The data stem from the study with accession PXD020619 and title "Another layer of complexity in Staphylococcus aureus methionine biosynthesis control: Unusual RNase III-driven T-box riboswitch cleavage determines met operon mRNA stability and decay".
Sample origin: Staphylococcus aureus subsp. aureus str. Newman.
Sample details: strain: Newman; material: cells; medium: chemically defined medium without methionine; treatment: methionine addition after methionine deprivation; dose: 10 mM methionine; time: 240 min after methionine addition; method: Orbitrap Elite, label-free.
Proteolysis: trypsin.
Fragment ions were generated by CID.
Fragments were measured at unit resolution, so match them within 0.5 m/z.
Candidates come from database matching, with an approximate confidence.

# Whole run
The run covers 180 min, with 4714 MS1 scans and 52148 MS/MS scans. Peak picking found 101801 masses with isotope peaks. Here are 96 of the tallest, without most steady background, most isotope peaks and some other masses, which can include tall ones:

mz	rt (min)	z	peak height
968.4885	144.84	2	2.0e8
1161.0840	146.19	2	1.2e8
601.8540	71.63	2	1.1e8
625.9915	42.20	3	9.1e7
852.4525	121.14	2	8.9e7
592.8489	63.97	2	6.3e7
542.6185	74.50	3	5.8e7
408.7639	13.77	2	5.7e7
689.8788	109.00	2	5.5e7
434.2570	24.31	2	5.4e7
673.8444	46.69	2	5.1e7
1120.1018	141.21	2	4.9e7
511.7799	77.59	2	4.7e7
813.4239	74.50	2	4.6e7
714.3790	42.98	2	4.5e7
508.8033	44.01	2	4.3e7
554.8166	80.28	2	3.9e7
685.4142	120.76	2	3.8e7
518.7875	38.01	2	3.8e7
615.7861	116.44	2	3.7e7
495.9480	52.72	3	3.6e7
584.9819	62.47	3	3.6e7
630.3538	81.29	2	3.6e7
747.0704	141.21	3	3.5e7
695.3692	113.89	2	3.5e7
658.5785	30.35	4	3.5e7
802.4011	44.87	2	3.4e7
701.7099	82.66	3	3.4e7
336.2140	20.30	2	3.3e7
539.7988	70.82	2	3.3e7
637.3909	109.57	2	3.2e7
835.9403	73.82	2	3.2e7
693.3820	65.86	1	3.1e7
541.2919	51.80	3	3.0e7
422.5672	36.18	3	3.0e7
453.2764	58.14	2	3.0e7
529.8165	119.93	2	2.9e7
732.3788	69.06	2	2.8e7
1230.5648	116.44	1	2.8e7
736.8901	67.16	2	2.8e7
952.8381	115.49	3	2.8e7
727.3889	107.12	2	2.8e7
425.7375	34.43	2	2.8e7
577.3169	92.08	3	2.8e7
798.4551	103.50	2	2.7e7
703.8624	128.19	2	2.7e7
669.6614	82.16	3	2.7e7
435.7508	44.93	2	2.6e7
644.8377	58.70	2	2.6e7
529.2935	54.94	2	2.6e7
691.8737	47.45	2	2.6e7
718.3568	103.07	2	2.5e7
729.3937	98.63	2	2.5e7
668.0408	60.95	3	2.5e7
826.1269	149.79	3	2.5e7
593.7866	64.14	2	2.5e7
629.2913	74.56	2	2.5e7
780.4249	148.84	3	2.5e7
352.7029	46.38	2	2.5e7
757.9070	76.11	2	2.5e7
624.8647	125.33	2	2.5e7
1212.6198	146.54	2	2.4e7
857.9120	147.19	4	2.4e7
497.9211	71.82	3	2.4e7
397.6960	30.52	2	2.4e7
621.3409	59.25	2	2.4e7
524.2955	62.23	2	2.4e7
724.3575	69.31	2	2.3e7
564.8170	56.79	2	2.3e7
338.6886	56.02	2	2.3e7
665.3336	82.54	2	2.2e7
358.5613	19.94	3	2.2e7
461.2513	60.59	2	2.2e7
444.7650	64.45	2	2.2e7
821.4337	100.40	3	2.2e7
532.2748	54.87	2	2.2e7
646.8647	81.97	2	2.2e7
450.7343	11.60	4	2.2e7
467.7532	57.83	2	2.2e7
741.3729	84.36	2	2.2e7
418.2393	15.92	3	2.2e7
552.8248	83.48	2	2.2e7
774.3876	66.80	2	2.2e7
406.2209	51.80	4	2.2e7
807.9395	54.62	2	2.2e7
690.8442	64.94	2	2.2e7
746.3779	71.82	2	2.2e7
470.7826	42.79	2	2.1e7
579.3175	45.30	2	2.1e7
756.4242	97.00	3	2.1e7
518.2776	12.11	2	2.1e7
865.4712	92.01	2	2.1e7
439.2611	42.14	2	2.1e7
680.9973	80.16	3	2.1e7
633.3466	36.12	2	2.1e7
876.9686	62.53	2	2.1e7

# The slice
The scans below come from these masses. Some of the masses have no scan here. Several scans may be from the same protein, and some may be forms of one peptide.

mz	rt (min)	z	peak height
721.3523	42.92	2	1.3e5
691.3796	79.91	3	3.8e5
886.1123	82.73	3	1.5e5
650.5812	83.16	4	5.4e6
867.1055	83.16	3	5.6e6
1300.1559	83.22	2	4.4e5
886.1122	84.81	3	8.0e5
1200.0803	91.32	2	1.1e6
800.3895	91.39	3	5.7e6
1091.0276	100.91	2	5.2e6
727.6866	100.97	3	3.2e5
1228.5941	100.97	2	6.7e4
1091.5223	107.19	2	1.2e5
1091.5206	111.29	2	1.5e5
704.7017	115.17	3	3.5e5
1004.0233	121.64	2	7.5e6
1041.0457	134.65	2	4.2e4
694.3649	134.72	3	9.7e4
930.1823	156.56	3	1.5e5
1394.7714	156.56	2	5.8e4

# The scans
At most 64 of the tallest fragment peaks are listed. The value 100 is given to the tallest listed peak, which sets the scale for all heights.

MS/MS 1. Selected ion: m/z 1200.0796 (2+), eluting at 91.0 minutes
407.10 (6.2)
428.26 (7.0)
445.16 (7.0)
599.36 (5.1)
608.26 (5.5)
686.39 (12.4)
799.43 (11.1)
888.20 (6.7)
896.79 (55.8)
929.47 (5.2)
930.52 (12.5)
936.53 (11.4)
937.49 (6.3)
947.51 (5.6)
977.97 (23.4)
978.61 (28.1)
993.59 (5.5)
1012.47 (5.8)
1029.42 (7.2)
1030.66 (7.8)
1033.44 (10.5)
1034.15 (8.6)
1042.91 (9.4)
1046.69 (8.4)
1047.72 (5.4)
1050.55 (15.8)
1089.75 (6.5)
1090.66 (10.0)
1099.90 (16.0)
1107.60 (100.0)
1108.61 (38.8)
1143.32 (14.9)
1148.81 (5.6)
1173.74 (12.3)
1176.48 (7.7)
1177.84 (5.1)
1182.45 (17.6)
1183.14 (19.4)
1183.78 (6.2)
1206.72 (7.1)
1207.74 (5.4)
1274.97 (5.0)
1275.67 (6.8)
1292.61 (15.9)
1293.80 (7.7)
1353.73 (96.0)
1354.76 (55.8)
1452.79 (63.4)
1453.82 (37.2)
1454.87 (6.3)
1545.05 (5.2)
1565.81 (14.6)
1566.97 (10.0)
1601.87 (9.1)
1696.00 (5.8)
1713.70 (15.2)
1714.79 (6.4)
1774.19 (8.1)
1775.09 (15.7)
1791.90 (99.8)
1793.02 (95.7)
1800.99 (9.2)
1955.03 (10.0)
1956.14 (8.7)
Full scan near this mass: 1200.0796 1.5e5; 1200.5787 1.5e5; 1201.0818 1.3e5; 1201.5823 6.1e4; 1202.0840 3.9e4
Best hit: NSNEYPEIVFVGNHLSSTYTK
Estimated confidence: 99%
Not ruled out: none
From: Glucose-6-phosphate isomerase (pgi, A6QFH3)
Explained peaks:
- b4-NH3+, 428.26
- b4+, 445.16
- y5+, 599.36
- b5+, 608.26
- y6+, 686.39
- y7+, 799.43
- y16++, 896.79
- b8-H2O+, 929.47
- b8-NH3+, 930.52
- y8+, 936.53
- y8+ 13C, 937.49
- b8+, 947.51
- y17++, 977.97
- b9-NH3+, 1029.42
- y9-NH3+ or y18-H2O++, 1033.44
- y18++, 1042.91
- b9+, 1046.69
- b9+ 13C, 1047.72
- y9+, 1050.55
- y19-H2O++ or y10-NH3+, 1090.66
- y19++, 1099.90
- y10+, 1107.60
- y10+ 13C, 1108.61
- y20++, 1143.32
- b10-NH3+, 1176.48
- y11+, 1206.72
- y11+ 13C, 1207.74
- b11-NH3+, 1275.67
- b11+, 1292.61
- b11+ 13C, 1293.80
- y12+, 1353.73
- y12+ 13C, 1354.76
- y13+, 1452.79
- y13+ 13C, 1453.82
- y14+, 1565.81
- y14+ 13C, 1566.97
- y16+, 1791.90
- y16+ 13C, 1793.02
- b16+, 1800.99
- y17+, 1955.03
- y17+ 13C, 1956.14

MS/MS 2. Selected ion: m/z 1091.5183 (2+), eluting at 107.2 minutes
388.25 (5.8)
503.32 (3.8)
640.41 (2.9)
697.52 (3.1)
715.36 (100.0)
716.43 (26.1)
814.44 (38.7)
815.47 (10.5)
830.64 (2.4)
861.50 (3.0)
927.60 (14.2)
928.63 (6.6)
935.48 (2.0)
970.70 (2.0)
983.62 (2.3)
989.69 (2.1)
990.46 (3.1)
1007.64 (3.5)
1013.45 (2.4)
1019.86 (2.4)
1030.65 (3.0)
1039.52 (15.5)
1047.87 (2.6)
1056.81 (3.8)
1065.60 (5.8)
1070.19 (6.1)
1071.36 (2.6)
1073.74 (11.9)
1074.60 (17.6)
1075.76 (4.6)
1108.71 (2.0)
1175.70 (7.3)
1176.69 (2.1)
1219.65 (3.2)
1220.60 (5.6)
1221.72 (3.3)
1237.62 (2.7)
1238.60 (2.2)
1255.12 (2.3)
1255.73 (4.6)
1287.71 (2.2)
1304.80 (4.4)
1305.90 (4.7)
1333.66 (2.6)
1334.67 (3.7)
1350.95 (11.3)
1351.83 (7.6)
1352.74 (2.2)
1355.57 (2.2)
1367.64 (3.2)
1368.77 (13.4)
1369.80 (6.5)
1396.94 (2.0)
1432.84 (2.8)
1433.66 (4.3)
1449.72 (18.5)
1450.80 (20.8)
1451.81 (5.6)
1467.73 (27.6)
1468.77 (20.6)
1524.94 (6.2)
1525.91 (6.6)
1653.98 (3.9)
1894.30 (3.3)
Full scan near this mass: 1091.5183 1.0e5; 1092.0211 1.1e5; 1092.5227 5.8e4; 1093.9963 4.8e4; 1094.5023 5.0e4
Best hit: no reliable match

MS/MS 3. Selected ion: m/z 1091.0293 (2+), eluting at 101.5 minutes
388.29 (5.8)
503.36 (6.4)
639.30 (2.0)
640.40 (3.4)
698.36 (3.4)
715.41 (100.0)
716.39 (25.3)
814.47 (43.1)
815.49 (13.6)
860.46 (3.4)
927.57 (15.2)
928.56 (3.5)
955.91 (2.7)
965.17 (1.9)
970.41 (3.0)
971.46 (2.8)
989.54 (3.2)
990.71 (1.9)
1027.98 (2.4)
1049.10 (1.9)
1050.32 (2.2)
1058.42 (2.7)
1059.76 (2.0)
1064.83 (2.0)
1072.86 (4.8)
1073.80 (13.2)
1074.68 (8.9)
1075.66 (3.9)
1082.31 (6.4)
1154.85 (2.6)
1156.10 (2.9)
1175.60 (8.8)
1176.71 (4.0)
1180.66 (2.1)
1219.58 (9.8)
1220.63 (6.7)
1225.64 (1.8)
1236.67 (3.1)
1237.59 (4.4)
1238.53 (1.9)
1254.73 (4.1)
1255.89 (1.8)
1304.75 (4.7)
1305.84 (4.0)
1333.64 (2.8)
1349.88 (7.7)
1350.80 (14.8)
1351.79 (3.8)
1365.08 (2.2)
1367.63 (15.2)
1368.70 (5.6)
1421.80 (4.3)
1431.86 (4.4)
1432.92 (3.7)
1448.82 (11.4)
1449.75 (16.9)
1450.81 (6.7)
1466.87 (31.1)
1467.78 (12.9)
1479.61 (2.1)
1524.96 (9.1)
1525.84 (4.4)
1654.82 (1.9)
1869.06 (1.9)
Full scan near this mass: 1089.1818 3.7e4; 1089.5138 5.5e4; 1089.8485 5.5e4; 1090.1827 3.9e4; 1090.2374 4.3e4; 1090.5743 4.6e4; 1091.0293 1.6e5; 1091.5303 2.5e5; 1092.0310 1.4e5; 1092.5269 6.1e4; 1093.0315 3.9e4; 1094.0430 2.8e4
Best hit: QLATNEGYETFIVPDDVGGR
Estimated confidence: 99%
Not ruled out: none
From: Glucose-6-phosphate isomerase (pgi, A6QFH3)
Explained peaks:
- y4+, 388.29
- y5+, 503.36
- b6-H2O+, 639.30
- b6-NH3+, 640.40
- y7-NH3+, 698.36
- y7+, 715.41
- y7+ 13C, 716.39
- y8+, 814.47
- y8+ 13C, 815.49
- b8-NH3+, 860.46
- y9+, 927.57
- y9+ 13C, 928.56
- b9-NH3+, 989.54
- b9-NH3+ 13C, 990.71
- parent-H2O++, 1082.31
- y11+, 1175.60
- y11+ 13C, 1176.71
- b11-H2O+, 1236.67
- b11-NH3+, 1237.59
- b11-NH3+ 13C, 1238.53
- b11+, 1254.73
- b11+ 13C, 1255.89
- y12+, 1304.75
- y12+ 13C, 1305.84
- b12-NH3+, 1350.80
- b12-NH3+ 13C, 1351.79
- b12+, 1367.63
- b12+ 13C, 1368.70
- b13-H2O+, 1448.82
- b13-NH3+ or y13-H2O+, 1449.75
- b13+, 1466.87
- y13+, 1467.78
- y14+, 1524.96
- y14+ 13C, 1525.84

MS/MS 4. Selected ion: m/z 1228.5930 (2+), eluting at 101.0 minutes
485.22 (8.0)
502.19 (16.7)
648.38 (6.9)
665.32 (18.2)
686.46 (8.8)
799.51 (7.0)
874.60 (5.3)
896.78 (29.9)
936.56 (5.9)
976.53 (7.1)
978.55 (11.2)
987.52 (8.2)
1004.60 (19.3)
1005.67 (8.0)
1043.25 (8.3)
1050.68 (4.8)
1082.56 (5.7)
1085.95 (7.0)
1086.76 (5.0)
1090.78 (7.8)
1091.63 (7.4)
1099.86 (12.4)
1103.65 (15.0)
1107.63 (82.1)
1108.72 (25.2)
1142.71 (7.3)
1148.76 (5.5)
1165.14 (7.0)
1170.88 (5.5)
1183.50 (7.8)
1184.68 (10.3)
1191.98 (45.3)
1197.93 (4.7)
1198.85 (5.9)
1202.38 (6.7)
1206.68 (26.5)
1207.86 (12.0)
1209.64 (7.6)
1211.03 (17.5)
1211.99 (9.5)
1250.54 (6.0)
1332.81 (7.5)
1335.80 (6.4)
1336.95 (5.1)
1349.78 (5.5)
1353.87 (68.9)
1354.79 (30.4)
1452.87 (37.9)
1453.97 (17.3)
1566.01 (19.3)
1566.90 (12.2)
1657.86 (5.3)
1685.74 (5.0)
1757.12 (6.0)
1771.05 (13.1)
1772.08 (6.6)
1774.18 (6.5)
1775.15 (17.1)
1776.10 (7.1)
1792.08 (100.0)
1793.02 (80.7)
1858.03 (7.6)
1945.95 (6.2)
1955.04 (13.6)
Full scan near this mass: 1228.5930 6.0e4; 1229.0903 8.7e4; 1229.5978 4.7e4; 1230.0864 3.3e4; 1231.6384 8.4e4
Relative to scan 1, this peptide measures about 57.03 Da heavier. The peaks in common include scan 1's y11+, y12+, y13+, y14+, y16+, y16++, y17+ and y19++. Moved by the same mass: that scan's b4+ to 502.19, b5+ to 665.32, b8+ to 1004.60, b9+ to 1103.65, b11+ to 1349.78.
Best hit: [Carbamidomethyl]-NSNEYPEIVFVGNHLSSTYTK
Estimated confidence: 60%
Not ruled out: NSNE[Carbamidomethyl]YPEIVFVGNHLSSTYTK 5%
These differ only in where the modification sits.
From: Glucose-6-phosphate isomerase (pgi, A6QFH3), if the peptide is right
Explained peaks (best match):
- b4-NH3+, 485.22
- b4+, 502.19
- b5-NH3+, 648.38
- b5+, 665.32
- y6+, 686.46
- y7+, 799.51
- b7-NH3+, 874.60
- y16++, 896.78
- y8+, 936.56
- a8+, 976.53
- b8-NH3+, 987.52
- b8+, 1004.60
- b8+ 13C, 1005.67
- y9+, 1050.68
- y19++, 1099.86
- b9+, 1103.65
- y10+, 1107.63
- y10+ 13C, 1108.72
- y11+, 1206.68
- y11+ 13C, 1207.86
- b10+, 1250.54
- b11-NH3+, 1332.81
- y12-H2O+, 1335.80
- y12-H2O+ 13C, 1336.95
- b11+, 1349.78
- y12+, 1353.87
- y12+ 13C, 1354.79
- y13+, 1452.87
- y13+ 13C, 1453.97
- y14+, 1566.01
- y14+ 13C, 1566.90
- b14+, 1657.86
- b15+, 1771.05
- b15+ 13C, 1772.08
- y16-H2O+, 1774.18
- y16-NH3+, 1775.15
- y16-NH3+ 13C, 1776.10
- y16+, 1792.08
- y16+ 13C, 1793.02
- b16+, 1858.03
- y17+, 1955.04

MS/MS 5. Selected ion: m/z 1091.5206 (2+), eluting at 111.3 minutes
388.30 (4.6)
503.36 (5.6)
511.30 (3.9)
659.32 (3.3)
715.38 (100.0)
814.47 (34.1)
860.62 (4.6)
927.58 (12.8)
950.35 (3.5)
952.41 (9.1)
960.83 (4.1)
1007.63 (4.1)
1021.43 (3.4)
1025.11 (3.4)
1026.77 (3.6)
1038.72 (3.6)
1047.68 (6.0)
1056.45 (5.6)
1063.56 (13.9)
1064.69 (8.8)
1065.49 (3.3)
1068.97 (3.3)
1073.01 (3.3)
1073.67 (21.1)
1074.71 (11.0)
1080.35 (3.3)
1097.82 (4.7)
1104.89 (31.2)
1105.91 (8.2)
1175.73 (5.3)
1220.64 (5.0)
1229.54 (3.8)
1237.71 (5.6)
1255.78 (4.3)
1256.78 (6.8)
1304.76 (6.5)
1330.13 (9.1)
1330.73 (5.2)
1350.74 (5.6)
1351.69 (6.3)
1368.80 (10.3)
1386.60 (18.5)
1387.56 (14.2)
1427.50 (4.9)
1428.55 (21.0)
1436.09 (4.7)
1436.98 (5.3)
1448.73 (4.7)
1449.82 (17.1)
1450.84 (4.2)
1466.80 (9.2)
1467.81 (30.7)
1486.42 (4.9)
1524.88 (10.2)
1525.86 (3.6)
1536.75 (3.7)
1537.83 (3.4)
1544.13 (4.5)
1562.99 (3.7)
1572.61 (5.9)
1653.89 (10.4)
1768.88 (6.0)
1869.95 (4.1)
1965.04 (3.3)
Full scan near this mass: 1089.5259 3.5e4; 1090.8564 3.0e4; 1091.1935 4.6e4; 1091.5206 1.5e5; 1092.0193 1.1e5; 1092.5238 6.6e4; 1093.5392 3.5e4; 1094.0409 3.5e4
Compared with scan 3, this peptide measures about 0.98 Da heavier. Shared peaks include that scan's y4+, y5+, y8+, y9+, y11+, y12+, y13+ and y14+.
Best hit: QLATN[Deamidated]EGYETFIVPDDVGGR
Estimated confidence: 55%
Not ruled out: Q[Deamidated]LATNEGYETFIVPDDVGGR 20%
These differ only in where the modification sits.
From: Glucose-6-phosphate isomerase (pgi, A6QFH3), if the peptide is right
Explained peaks (best match):
- y4+, 388.30
- y5+, 503.36
- b5-H2O+, 511.30
- b7+ or y7+, 715.38
- y8+, 814.47
- y9+, 927.58
- b9+, 1007.63
- y11+, 1175.73
- b11-H2O+, 1237.71
- b11+, 1255.78
- y12+, 1304.76
- b12-H2O+, 1350.74
- b12-NH3+, 1351.69
- b12+, 1368.80
- b13-H2O+ or y13-H2O+, 1449.82
- y13+, 1467.81
- y14+, 1524.88
- y14+ 13C, 1525.86
- a14+, 1536.75
- y15+, 1653.89
- y16+, 1768.88
- y17+, 1869.95

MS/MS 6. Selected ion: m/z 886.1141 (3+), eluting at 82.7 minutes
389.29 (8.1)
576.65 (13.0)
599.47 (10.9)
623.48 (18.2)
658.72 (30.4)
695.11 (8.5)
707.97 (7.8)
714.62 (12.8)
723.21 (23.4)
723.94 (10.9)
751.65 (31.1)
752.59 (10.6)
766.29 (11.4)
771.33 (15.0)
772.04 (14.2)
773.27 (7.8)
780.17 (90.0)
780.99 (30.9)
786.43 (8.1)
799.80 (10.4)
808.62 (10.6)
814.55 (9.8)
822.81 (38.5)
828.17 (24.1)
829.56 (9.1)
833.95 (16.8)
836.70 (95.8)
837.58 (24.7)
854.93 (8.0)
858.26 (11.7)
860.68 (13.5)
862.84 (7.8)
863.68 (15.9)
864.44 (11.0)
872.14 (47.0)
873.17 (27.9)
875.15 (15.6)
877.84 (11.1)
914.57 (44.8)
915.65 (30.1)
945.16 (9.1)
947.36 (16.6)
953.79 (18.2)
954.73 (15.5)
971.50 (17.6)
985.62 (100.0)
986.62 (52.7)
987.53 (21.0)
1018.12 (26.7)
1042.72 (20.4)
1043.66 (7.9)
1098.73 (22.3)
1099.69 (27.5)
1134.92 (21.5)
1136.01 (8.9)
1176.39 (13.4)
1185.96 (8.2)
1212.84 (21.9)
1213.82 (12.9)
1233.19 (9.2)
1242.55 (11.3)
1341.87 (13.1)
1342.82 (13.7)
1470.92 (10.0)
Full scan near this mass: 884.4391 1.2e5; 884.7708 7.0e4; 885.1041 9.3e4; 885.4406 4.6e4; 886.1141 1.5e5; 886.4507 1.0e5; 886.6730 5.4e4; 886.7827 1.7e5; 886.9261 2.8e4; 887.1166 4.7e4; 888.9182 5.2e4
Best hit: AREELSSD[Carbamidomethyl]KLEENIAYQYATIR
Estimated confidence: 35%
Not ruled out: AREELSSDK[Carbamidomethyl]LEENIAYQYATIR 20%; [Carbamidomethyl]-AREELSSDKLEENIAYQYATIR 5%
These differ only in where the modification sits.
From: Glucose-6-phosphate isomerase (pgi, A6QFH3), if the peptide is right
Explained peaks (best match):
- y3+, 389.29
- b5+, 599.47
- y5+, 623.48
- b11++, 658.72
- b12++, 723.21
- y6+, 751.65
- y6+ 13C, 752.59
- b13++, 780.17
- b14++, 836.70
- y21+++, 862.84
- b15++, 872.14
- y7+, 914.57
- y7+ 13C, 915.65
- b16++, 953.79
- y8+, 985.62
- y8+ 13C, 986.62
- y9+, 1098.73
- b19++, 1134.92
- b20-H2O++, 1176.39
- y10+, 1212.84
- y10+ 13C, 1213.82
- y11+, 1341.87
- y11+ 13C, 1342.82
- y12+, 1470.92

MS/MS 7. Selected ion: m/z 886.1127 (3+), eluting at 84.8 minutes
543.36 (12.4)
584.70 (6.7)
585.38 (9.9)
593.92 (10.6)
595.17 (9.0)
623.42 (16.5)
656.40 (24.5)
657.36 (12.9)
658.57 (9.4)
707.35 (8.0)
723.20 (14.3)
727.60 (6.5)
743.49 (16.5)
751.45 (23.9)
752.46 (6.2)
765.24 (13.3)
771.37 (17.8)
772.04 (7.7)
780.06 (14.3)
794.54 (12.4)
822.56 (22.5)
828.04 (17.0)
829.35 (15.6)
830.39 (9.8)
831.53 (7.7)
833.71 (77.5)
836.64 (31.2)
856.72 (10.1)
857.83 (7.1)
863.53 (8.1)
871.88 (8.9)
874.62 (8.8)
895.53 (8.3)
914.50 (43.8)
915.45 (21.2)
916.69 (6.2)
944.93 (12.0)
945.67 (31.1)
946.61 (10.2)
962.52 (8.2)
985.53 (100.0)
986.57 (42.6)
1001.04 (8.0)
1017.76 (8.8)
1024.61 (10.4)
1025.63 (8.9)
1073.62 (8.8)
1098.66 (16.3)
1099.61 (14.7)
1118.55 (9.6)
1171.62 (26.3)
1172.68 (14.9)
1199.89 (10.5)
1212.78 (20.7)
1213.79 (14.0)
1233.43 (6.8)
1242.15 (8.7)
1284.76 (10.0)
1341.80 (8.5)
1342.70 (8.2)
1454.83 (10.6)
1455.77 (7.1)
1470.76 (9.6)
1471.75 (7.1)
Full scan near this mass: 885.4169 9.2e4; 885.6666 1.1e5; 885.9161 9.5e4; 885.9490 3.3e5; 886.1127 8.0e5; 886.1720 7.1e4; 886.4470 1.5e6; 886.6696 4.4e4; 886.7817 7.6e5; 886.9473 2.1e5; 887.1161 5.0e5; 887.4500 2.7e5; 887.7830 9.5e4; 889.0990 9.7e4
Best hit: [Carbamidomethyl]-AREELSSDKLEENIAYQYATIR
Estimated confidence: 55%
Not ruled out: AREE[Carbamidomethyl]LSSDKLEENIAYQYATIR 5%; ARE[Carbamidomethyl]ELSSDKLEENIAYQYATIR 5%
These differ only in where the modification sits.
From: Glucose-6-phosphate isomerase (pgi, A6QFH3), if the peptide is right
Explained peaks (best match):
- b4+, 543.36
- b10++, 593.92
- y5+, 623.42
- b5+, 656.40
- b5+ 13C, 657.36
- b12++, 723.20
- b6+, 743.49
- y6+, 751.45
- y6+ 13C, 752.46
- b13++, 780.06
- b14++, 836.64
- y14++, 856.72
- b15++, 871.88
- y7+, 914.50
- y7+ 13C, 915.45
- b8+, 945.67
- b8+ 13C, 946.61
- y8+, 985.53
- y8+ 13C, 986.57
- y17++, 1001.04
- b17++, 1017.76
- b9+, 1073.62
- y9+, 1098.66
- y10+, 1212.78
- y10+ 13C, 1213.79
- y11+, 1341.80
- y11+ 13C, 1342.70
- y12+, 1470.76
- y12+ 13C, 1471.75

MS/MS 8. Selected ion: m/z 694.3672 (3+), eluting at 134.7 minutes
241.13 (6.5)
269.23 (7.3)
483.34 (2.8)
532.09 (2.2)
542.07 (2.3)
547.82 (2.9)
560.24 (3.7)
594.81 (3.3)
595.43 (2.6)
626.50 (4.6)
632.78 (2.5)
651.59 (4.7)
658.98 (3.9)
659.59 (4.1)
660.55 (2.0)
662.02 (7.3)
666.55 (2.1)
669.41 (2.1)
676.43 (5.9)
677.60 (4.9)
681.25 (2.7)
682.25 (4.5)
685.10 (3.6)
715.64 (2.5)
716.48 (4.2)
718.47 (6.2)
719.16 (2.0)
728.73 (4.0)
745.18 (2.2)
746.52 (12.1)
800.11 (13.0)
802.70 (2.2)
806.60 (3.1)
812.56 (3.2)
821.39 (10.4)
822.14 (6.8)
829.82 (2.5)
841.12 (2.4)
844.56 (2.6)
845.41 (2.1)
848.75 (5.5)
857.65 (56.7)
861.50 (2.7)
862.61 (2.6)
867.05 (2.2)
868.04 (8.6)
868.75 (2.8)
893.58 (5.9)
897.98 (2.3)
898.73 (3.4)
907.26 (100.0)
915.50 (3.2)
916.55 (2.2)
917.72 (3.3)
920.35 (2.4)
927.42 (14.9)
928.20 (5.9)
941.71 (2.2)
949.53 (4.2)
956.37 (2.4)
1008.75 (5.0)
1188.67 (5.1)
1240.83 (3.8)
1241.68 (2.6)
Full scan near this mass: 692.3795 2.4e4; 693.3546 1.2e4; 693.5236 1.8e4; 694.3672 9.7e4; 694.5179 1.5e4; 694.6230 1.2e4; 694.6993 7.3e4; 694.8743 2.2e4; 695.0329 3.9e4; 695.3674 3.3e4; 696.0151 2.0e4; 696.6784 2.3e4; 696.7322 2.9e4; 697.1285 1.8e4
Best hit: [Delta:H(2)C(2)]-ELVDYLADKDFSVNVISK
Estimated confidence: 85%
Not ruled out: none
From: Glucose-6-phosphate isomerase (pgi, A6QFH3)
Explained peaks:
- b2+, 269.23
- b4+, 483.34
- y11++, 626.50
- y12++, 662.02
- y13++, 718.47
- y7+, 746.52
- y14++, 800.11
- y15++, 857.65
- b15++, 868.04
- y8+, 893.58
- y16++, 907.26
- b8-H2O+, 927.42
- y9+, 1008.75
- b10+, 1188.67

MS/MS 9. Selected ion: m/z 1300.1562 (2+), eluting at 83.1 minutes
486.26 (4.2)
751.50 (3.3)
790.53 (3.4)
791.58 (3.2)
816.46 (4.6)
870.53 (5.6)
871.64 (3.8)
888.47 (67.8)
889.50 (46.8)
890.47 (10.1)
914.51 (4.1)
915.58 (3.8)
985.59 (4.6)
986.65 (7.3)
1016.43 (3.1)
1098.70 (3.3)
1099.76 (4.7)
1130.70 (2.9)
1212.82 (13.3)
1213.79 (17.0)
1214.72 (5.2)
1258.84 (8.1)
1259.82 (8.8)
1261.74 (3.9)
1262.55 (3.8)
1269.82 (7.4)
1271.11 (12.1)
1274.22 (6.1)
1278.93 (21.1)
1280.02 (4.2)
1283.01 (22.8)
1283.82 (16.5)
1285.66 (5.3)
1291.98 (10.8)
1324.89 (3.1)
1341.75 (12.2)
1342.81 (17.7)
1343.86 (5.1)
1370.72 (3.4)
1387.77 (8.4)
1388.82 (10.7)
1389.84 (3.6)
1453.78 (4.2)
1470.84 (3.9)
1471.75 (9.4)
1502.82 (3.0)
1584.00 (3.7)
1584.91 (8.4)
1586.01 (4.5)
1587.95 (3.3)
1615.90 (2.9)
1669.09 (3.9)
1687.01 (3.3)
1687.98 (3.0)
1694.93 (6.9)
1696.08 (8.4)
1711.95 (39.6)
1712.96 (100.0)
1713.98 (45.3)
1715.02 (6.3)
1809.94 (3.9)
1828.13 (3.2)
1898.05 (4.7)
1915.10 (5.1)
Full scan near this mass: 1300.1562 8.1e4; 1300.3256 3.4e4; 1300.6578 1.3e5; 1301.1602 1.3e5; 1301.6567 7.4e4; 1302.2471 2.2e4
Best hit: AREELSSDKLEENIAYQYATIR
Estimated confidence: 90%
Not ruled out: none
From: Glucose-6-phosphate isomerase (pgi, A6QFH3)
Explained peaks:
- b4+, 486.26
- y6+, 751.50
- b8-H2O+, 870.53
- b8-H2O+ 13C, 871.64
- b8+, 888.47
- b8+ 13C, 889.50
- y7+, 914.51
- y8+, 985.59
- b9+, 1016.43
- y9+, 1098.70
- y10+, 1212.82
- b11+, 1258.84
- parent-NH3++, 1291.98
- y11+, 1341.75
- b12-NH3+, 1370.72
- b12+, 1387.77
- y12-NH3+, 1453.78
- y12+, 1470.84
- y13+, 1584.00
- y14-NH3+, 1694.93
- y14-NH3+ 13C, 1696.08
- y14+, 1711.95
- y15-NH3+, 1809.94

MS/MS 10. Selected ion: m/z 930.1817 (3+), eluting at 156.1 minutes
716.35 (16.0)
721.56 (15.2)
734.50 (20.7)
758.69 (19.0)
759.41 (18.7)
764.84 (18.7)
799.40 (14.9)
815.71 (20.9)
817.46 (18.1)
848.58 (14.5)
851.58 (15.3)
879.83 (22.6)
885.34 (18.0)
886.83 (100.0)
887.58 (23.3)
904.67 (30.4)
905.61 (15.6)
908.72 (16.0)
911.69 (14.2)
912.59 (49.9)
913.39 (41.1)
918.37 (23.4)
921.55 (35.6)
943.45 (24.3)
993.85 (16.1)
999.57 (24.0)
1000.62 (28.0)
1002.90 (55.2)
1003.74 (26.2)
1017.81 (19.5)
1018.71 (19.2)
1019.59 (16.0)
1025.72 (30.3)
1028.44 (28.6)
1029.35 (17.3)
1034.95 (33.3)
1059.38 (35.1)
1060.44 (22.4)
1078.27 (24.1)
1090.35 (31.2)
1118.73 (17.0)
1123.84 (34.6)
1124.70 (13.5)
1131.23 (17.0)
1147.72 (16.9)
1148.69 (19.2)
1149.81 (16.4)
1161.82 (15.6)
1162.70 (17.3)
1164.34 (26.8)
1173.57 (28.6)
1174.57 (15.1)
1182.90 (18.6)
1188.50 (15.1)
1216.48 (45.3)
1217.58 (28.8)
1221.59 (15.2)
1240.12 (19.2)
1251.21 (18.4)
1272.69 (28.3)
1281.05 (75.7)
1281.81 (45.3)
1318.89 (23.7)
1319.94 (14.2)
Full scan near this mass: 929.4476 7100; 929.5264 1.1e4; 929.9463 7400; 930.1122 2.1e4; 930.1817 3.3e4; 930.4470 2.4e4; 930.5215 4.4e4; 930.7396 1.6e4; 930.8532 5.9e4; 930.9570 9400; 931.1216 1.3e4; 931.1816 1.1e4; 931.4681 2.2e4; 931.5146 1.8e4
Best hit: YSVLTAVGLLPIATAGINIEAMMIGAAK
Estimated confidence: 90%
Not ruled out: none
From: Glucose-6-phosphate isomerase (pgi, A6QFH3)
Explained peaks:
- y7+, 721.56
- b7+, 734.50
- b16++, 764.84
- y18++, 886.83
- b9+, 904.67
- b9+ 13C, 905.61
- y9+, 921.55
- y19++, 943.45
- b10+, 1017.81
- b21-H2O++, 1025.72
- y21++, 1028.44
- b21++, 1034.95
- y11+, 1148.69
- y11+ 13C, 1149.81
- y13+, 1318.89
- y13+ 13C, 1319.94

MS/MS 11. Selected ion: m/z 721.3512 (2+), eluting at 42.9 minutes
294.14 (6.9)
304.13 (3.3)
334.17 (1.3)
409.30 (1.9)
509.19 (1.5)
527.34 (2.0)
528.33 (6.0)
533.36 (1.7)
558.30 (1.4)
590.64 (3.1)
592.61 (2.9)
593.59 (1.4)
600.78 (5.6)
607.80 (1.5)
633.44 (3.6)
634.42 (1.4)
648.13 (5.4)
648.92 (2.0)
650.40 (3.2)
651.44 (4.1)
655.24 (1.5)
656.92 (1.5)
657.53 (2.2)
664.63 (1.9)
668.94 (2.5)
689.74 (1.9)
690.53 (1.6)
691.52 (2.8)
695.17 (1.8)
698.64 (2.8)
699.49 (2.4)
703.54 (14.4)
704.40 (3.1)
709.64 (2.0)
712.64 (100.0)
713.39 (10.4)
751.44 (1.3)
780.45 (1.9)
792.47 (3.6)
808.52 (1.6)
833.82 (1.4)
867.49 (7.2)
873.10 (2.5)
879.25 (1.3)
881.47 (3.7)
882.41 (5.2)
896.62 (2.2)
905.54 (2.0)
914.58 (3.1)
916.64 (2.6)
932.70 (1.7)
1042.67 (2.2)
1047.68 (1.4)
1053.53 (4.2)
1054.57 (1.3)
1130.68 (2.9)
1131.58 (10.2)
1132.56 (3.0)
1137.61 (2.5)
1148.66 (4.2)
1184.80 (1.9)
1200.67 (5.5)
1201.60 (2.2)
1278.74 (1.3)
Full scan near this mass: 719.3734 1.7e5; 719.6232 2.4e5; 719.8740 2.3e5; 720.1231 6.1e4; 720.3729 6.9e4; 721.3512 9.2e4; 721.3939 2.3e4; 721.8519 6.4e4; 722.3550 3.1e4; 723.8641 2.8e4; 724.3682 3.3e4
Best hit: QLFGESEGK[Carbamidomethyl]DFK
Estimated confidence: 65%
Not ruled out: QLFGESEGKD[Carbamidomethyl]FK 5%
These differ only in where the modification sits.
From: Glucose-6-phosphate isomerase (pgi, A6QFH3), if the peptide is right
Explained peaks (best match):
- y2+, 294.14
- y3+, 409.30
- y10++, 600.78
- y5-H2O+, 633.44
- y5+, 651.44
- y11++, 657.53
- parent-H2O++, 712.64
- y7+, 867.49
- y9+, 1053.53
- y9+ 13C, 1054.57
- b10-H2O+, 1130.68
- b10-NH3+, 1131.58
- b10-NH3+ 13C, 1132.56
- b10+, 1148.66
- y10+, 1200.67
- y10+ 13C, 1201.60

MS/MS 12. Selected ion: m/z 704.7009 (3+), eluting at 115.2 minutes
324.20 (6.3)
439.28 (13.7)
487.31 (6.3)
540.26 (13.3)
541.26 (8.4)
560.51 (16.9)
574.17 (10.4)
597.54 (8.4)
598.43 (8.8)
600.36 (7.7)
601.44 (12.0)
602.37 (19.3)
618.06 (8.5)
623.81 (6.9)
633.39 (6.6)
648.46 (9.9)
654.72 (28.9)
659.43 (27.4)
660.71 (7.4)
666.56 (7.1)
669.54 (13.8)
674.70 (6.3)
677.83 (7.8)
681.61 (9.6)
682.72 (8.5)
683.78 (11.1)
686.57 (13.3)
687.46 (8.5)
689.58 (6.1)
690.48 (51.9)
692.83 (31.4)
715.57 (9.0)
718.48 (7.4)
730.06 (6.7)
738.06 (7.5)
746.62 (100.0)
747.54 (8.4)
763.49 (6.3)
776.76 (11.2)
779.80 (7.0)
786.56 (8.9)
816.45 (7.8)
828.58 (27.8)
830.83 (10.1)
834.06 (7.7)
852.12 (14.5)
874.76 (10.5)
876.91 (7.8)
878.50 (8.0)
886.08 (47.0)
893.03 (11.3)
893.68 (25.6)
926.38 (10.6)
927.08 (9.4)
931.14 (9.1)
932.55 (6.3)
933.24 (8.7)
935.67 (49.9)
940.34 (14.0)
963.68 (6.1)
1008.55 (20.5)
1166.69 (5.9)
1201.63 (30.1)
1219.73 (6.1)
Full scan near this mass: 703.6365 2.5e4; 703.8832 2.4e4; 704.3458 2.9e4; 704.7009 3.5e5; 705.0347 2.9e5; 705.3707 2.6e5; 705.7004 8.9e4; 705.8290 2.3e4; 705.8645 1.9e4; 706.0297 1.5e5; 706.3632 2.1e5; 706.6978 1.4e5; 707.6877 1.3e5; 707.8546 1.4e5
Relative to scan 8, the neutral mass is about 31.00 Da heavier. The peaks in common include that scan's y7+, y8+ and y9+. Moved by the same mass: scan 8's b10+ to 1219.73.
Best hit: ELVDYLADK[Carbamidomethyl]DFSVNVISK
Estimated confidence: 75%
Not ruled out: ELVDYLAD[Carbamidomethyl]KDFSVNVISK 10%
These differ only in where the modification sits.
From: Glucose-6-phosphate isomerase (pgi, A6QFH3)
Explained peaks (best match):
- b3-H2O+, 324.20
- b4-H2O+, 439.28
- y5+, 560.51
- y10++, 597.54
- b10-H2O++, 601.44
- b5-H2O+, 602.37
- y6+, 659.43
- y12-H2O++, 681.61
- b11++, 683.78
- y12++, 690.48
- b6-H2O+, 715.57
- b12-H2O++, 718.48
- y13-H2O++, 738.06
- y7+, 746.62
- y7+ 13C, 747.54
- b7-H2O+, 786.56
- y14++, 828.58
- b14++, 834.06
- b15-H2O++, 874.76
- y15++, 886.08
- y8+, 893.68
- b16-H2O++, 931.14
- y16++, 935.67
- b16++, 940.34
- y9+, 1008.55
- b10-H2O+, 1201.63
- b10+, 1219.73

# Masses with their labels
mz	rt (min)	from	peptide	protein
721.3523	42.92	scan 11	QLFGESEGK[Carbamidomethyl]DFK (uncertain)	pgi, if the peptide is right
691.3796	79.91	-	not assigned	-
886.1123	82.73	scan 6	AREELSSD[Carbamidomethyl]KLEENIAYQYATIR (only a guess)	pgi, if the peptide is right
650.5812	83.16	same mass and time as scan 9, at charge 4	AREELSSDKLEENIAYQYATIR	pgi
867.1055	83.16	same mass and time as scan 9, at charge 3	AREELSSDKLEENIAYQYATIR	pgi
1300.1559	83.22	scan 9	AREELSSDKLEENIAYQYATIR	pgi
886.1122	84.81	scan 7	[Carbamidomethyl]-AREELSSDKLEENIAYQYATIR (uncertain)	pgi, if the peptide is right
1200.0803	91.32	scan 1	NSNEYPEIVFVGNHLSSTYTK	pgi
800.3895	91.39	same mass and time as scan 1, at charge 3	NSNEYPEIVFVGNHLSSTYTK	pgi
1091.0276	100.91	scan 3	QLATNEGYETFIVPDDVGGR	pgi
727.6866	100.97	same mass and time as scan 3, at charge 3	QLATNEGYETFIVPDDVGGR	pgi
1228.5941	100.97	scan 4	[Carbamidomethyl]-NSNEYPEIVFVGNHLSSTYTK (uncertain)	pgi, if the peptide is right
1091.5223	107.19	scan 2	not assigned	-
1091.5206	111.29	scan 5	QLATN[Deamidated]EGYETFIVPDDVGGR (uncertain)	pgi, if the peptide is right
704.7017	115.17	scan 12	ELVDYLADK[Carbamidomethyl]DFSVNVISK (site uncertain)	pgi
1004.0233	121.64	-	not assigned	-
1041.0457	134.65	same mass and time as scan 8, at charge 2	[Delta:H(2)C(2)]-ELVDYLADKDFSVNVISK	pgi
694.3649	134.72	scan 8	[Delta:H(2)C(2)]-ELVDYLADKDFSVNVISK	pgi
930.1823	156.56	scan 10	YSVLTAVGLLPIATAGINIEAMMIGAAK	pgi
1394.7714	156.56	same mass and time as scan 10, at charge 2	YSVLTAVGLLPIATAGINIEAMMIGAAK	pgi

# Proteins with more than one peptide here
- Scans 1, 3, 8, 9, 10 and 12: 5 peptides of Glucose-6-phosphate isomerase (pgi, A6QFH3). These scans cover residues 101-139 and 183-252 of its 443 residues. Scans 4, 5, 6, 7 and 11 may belong here too.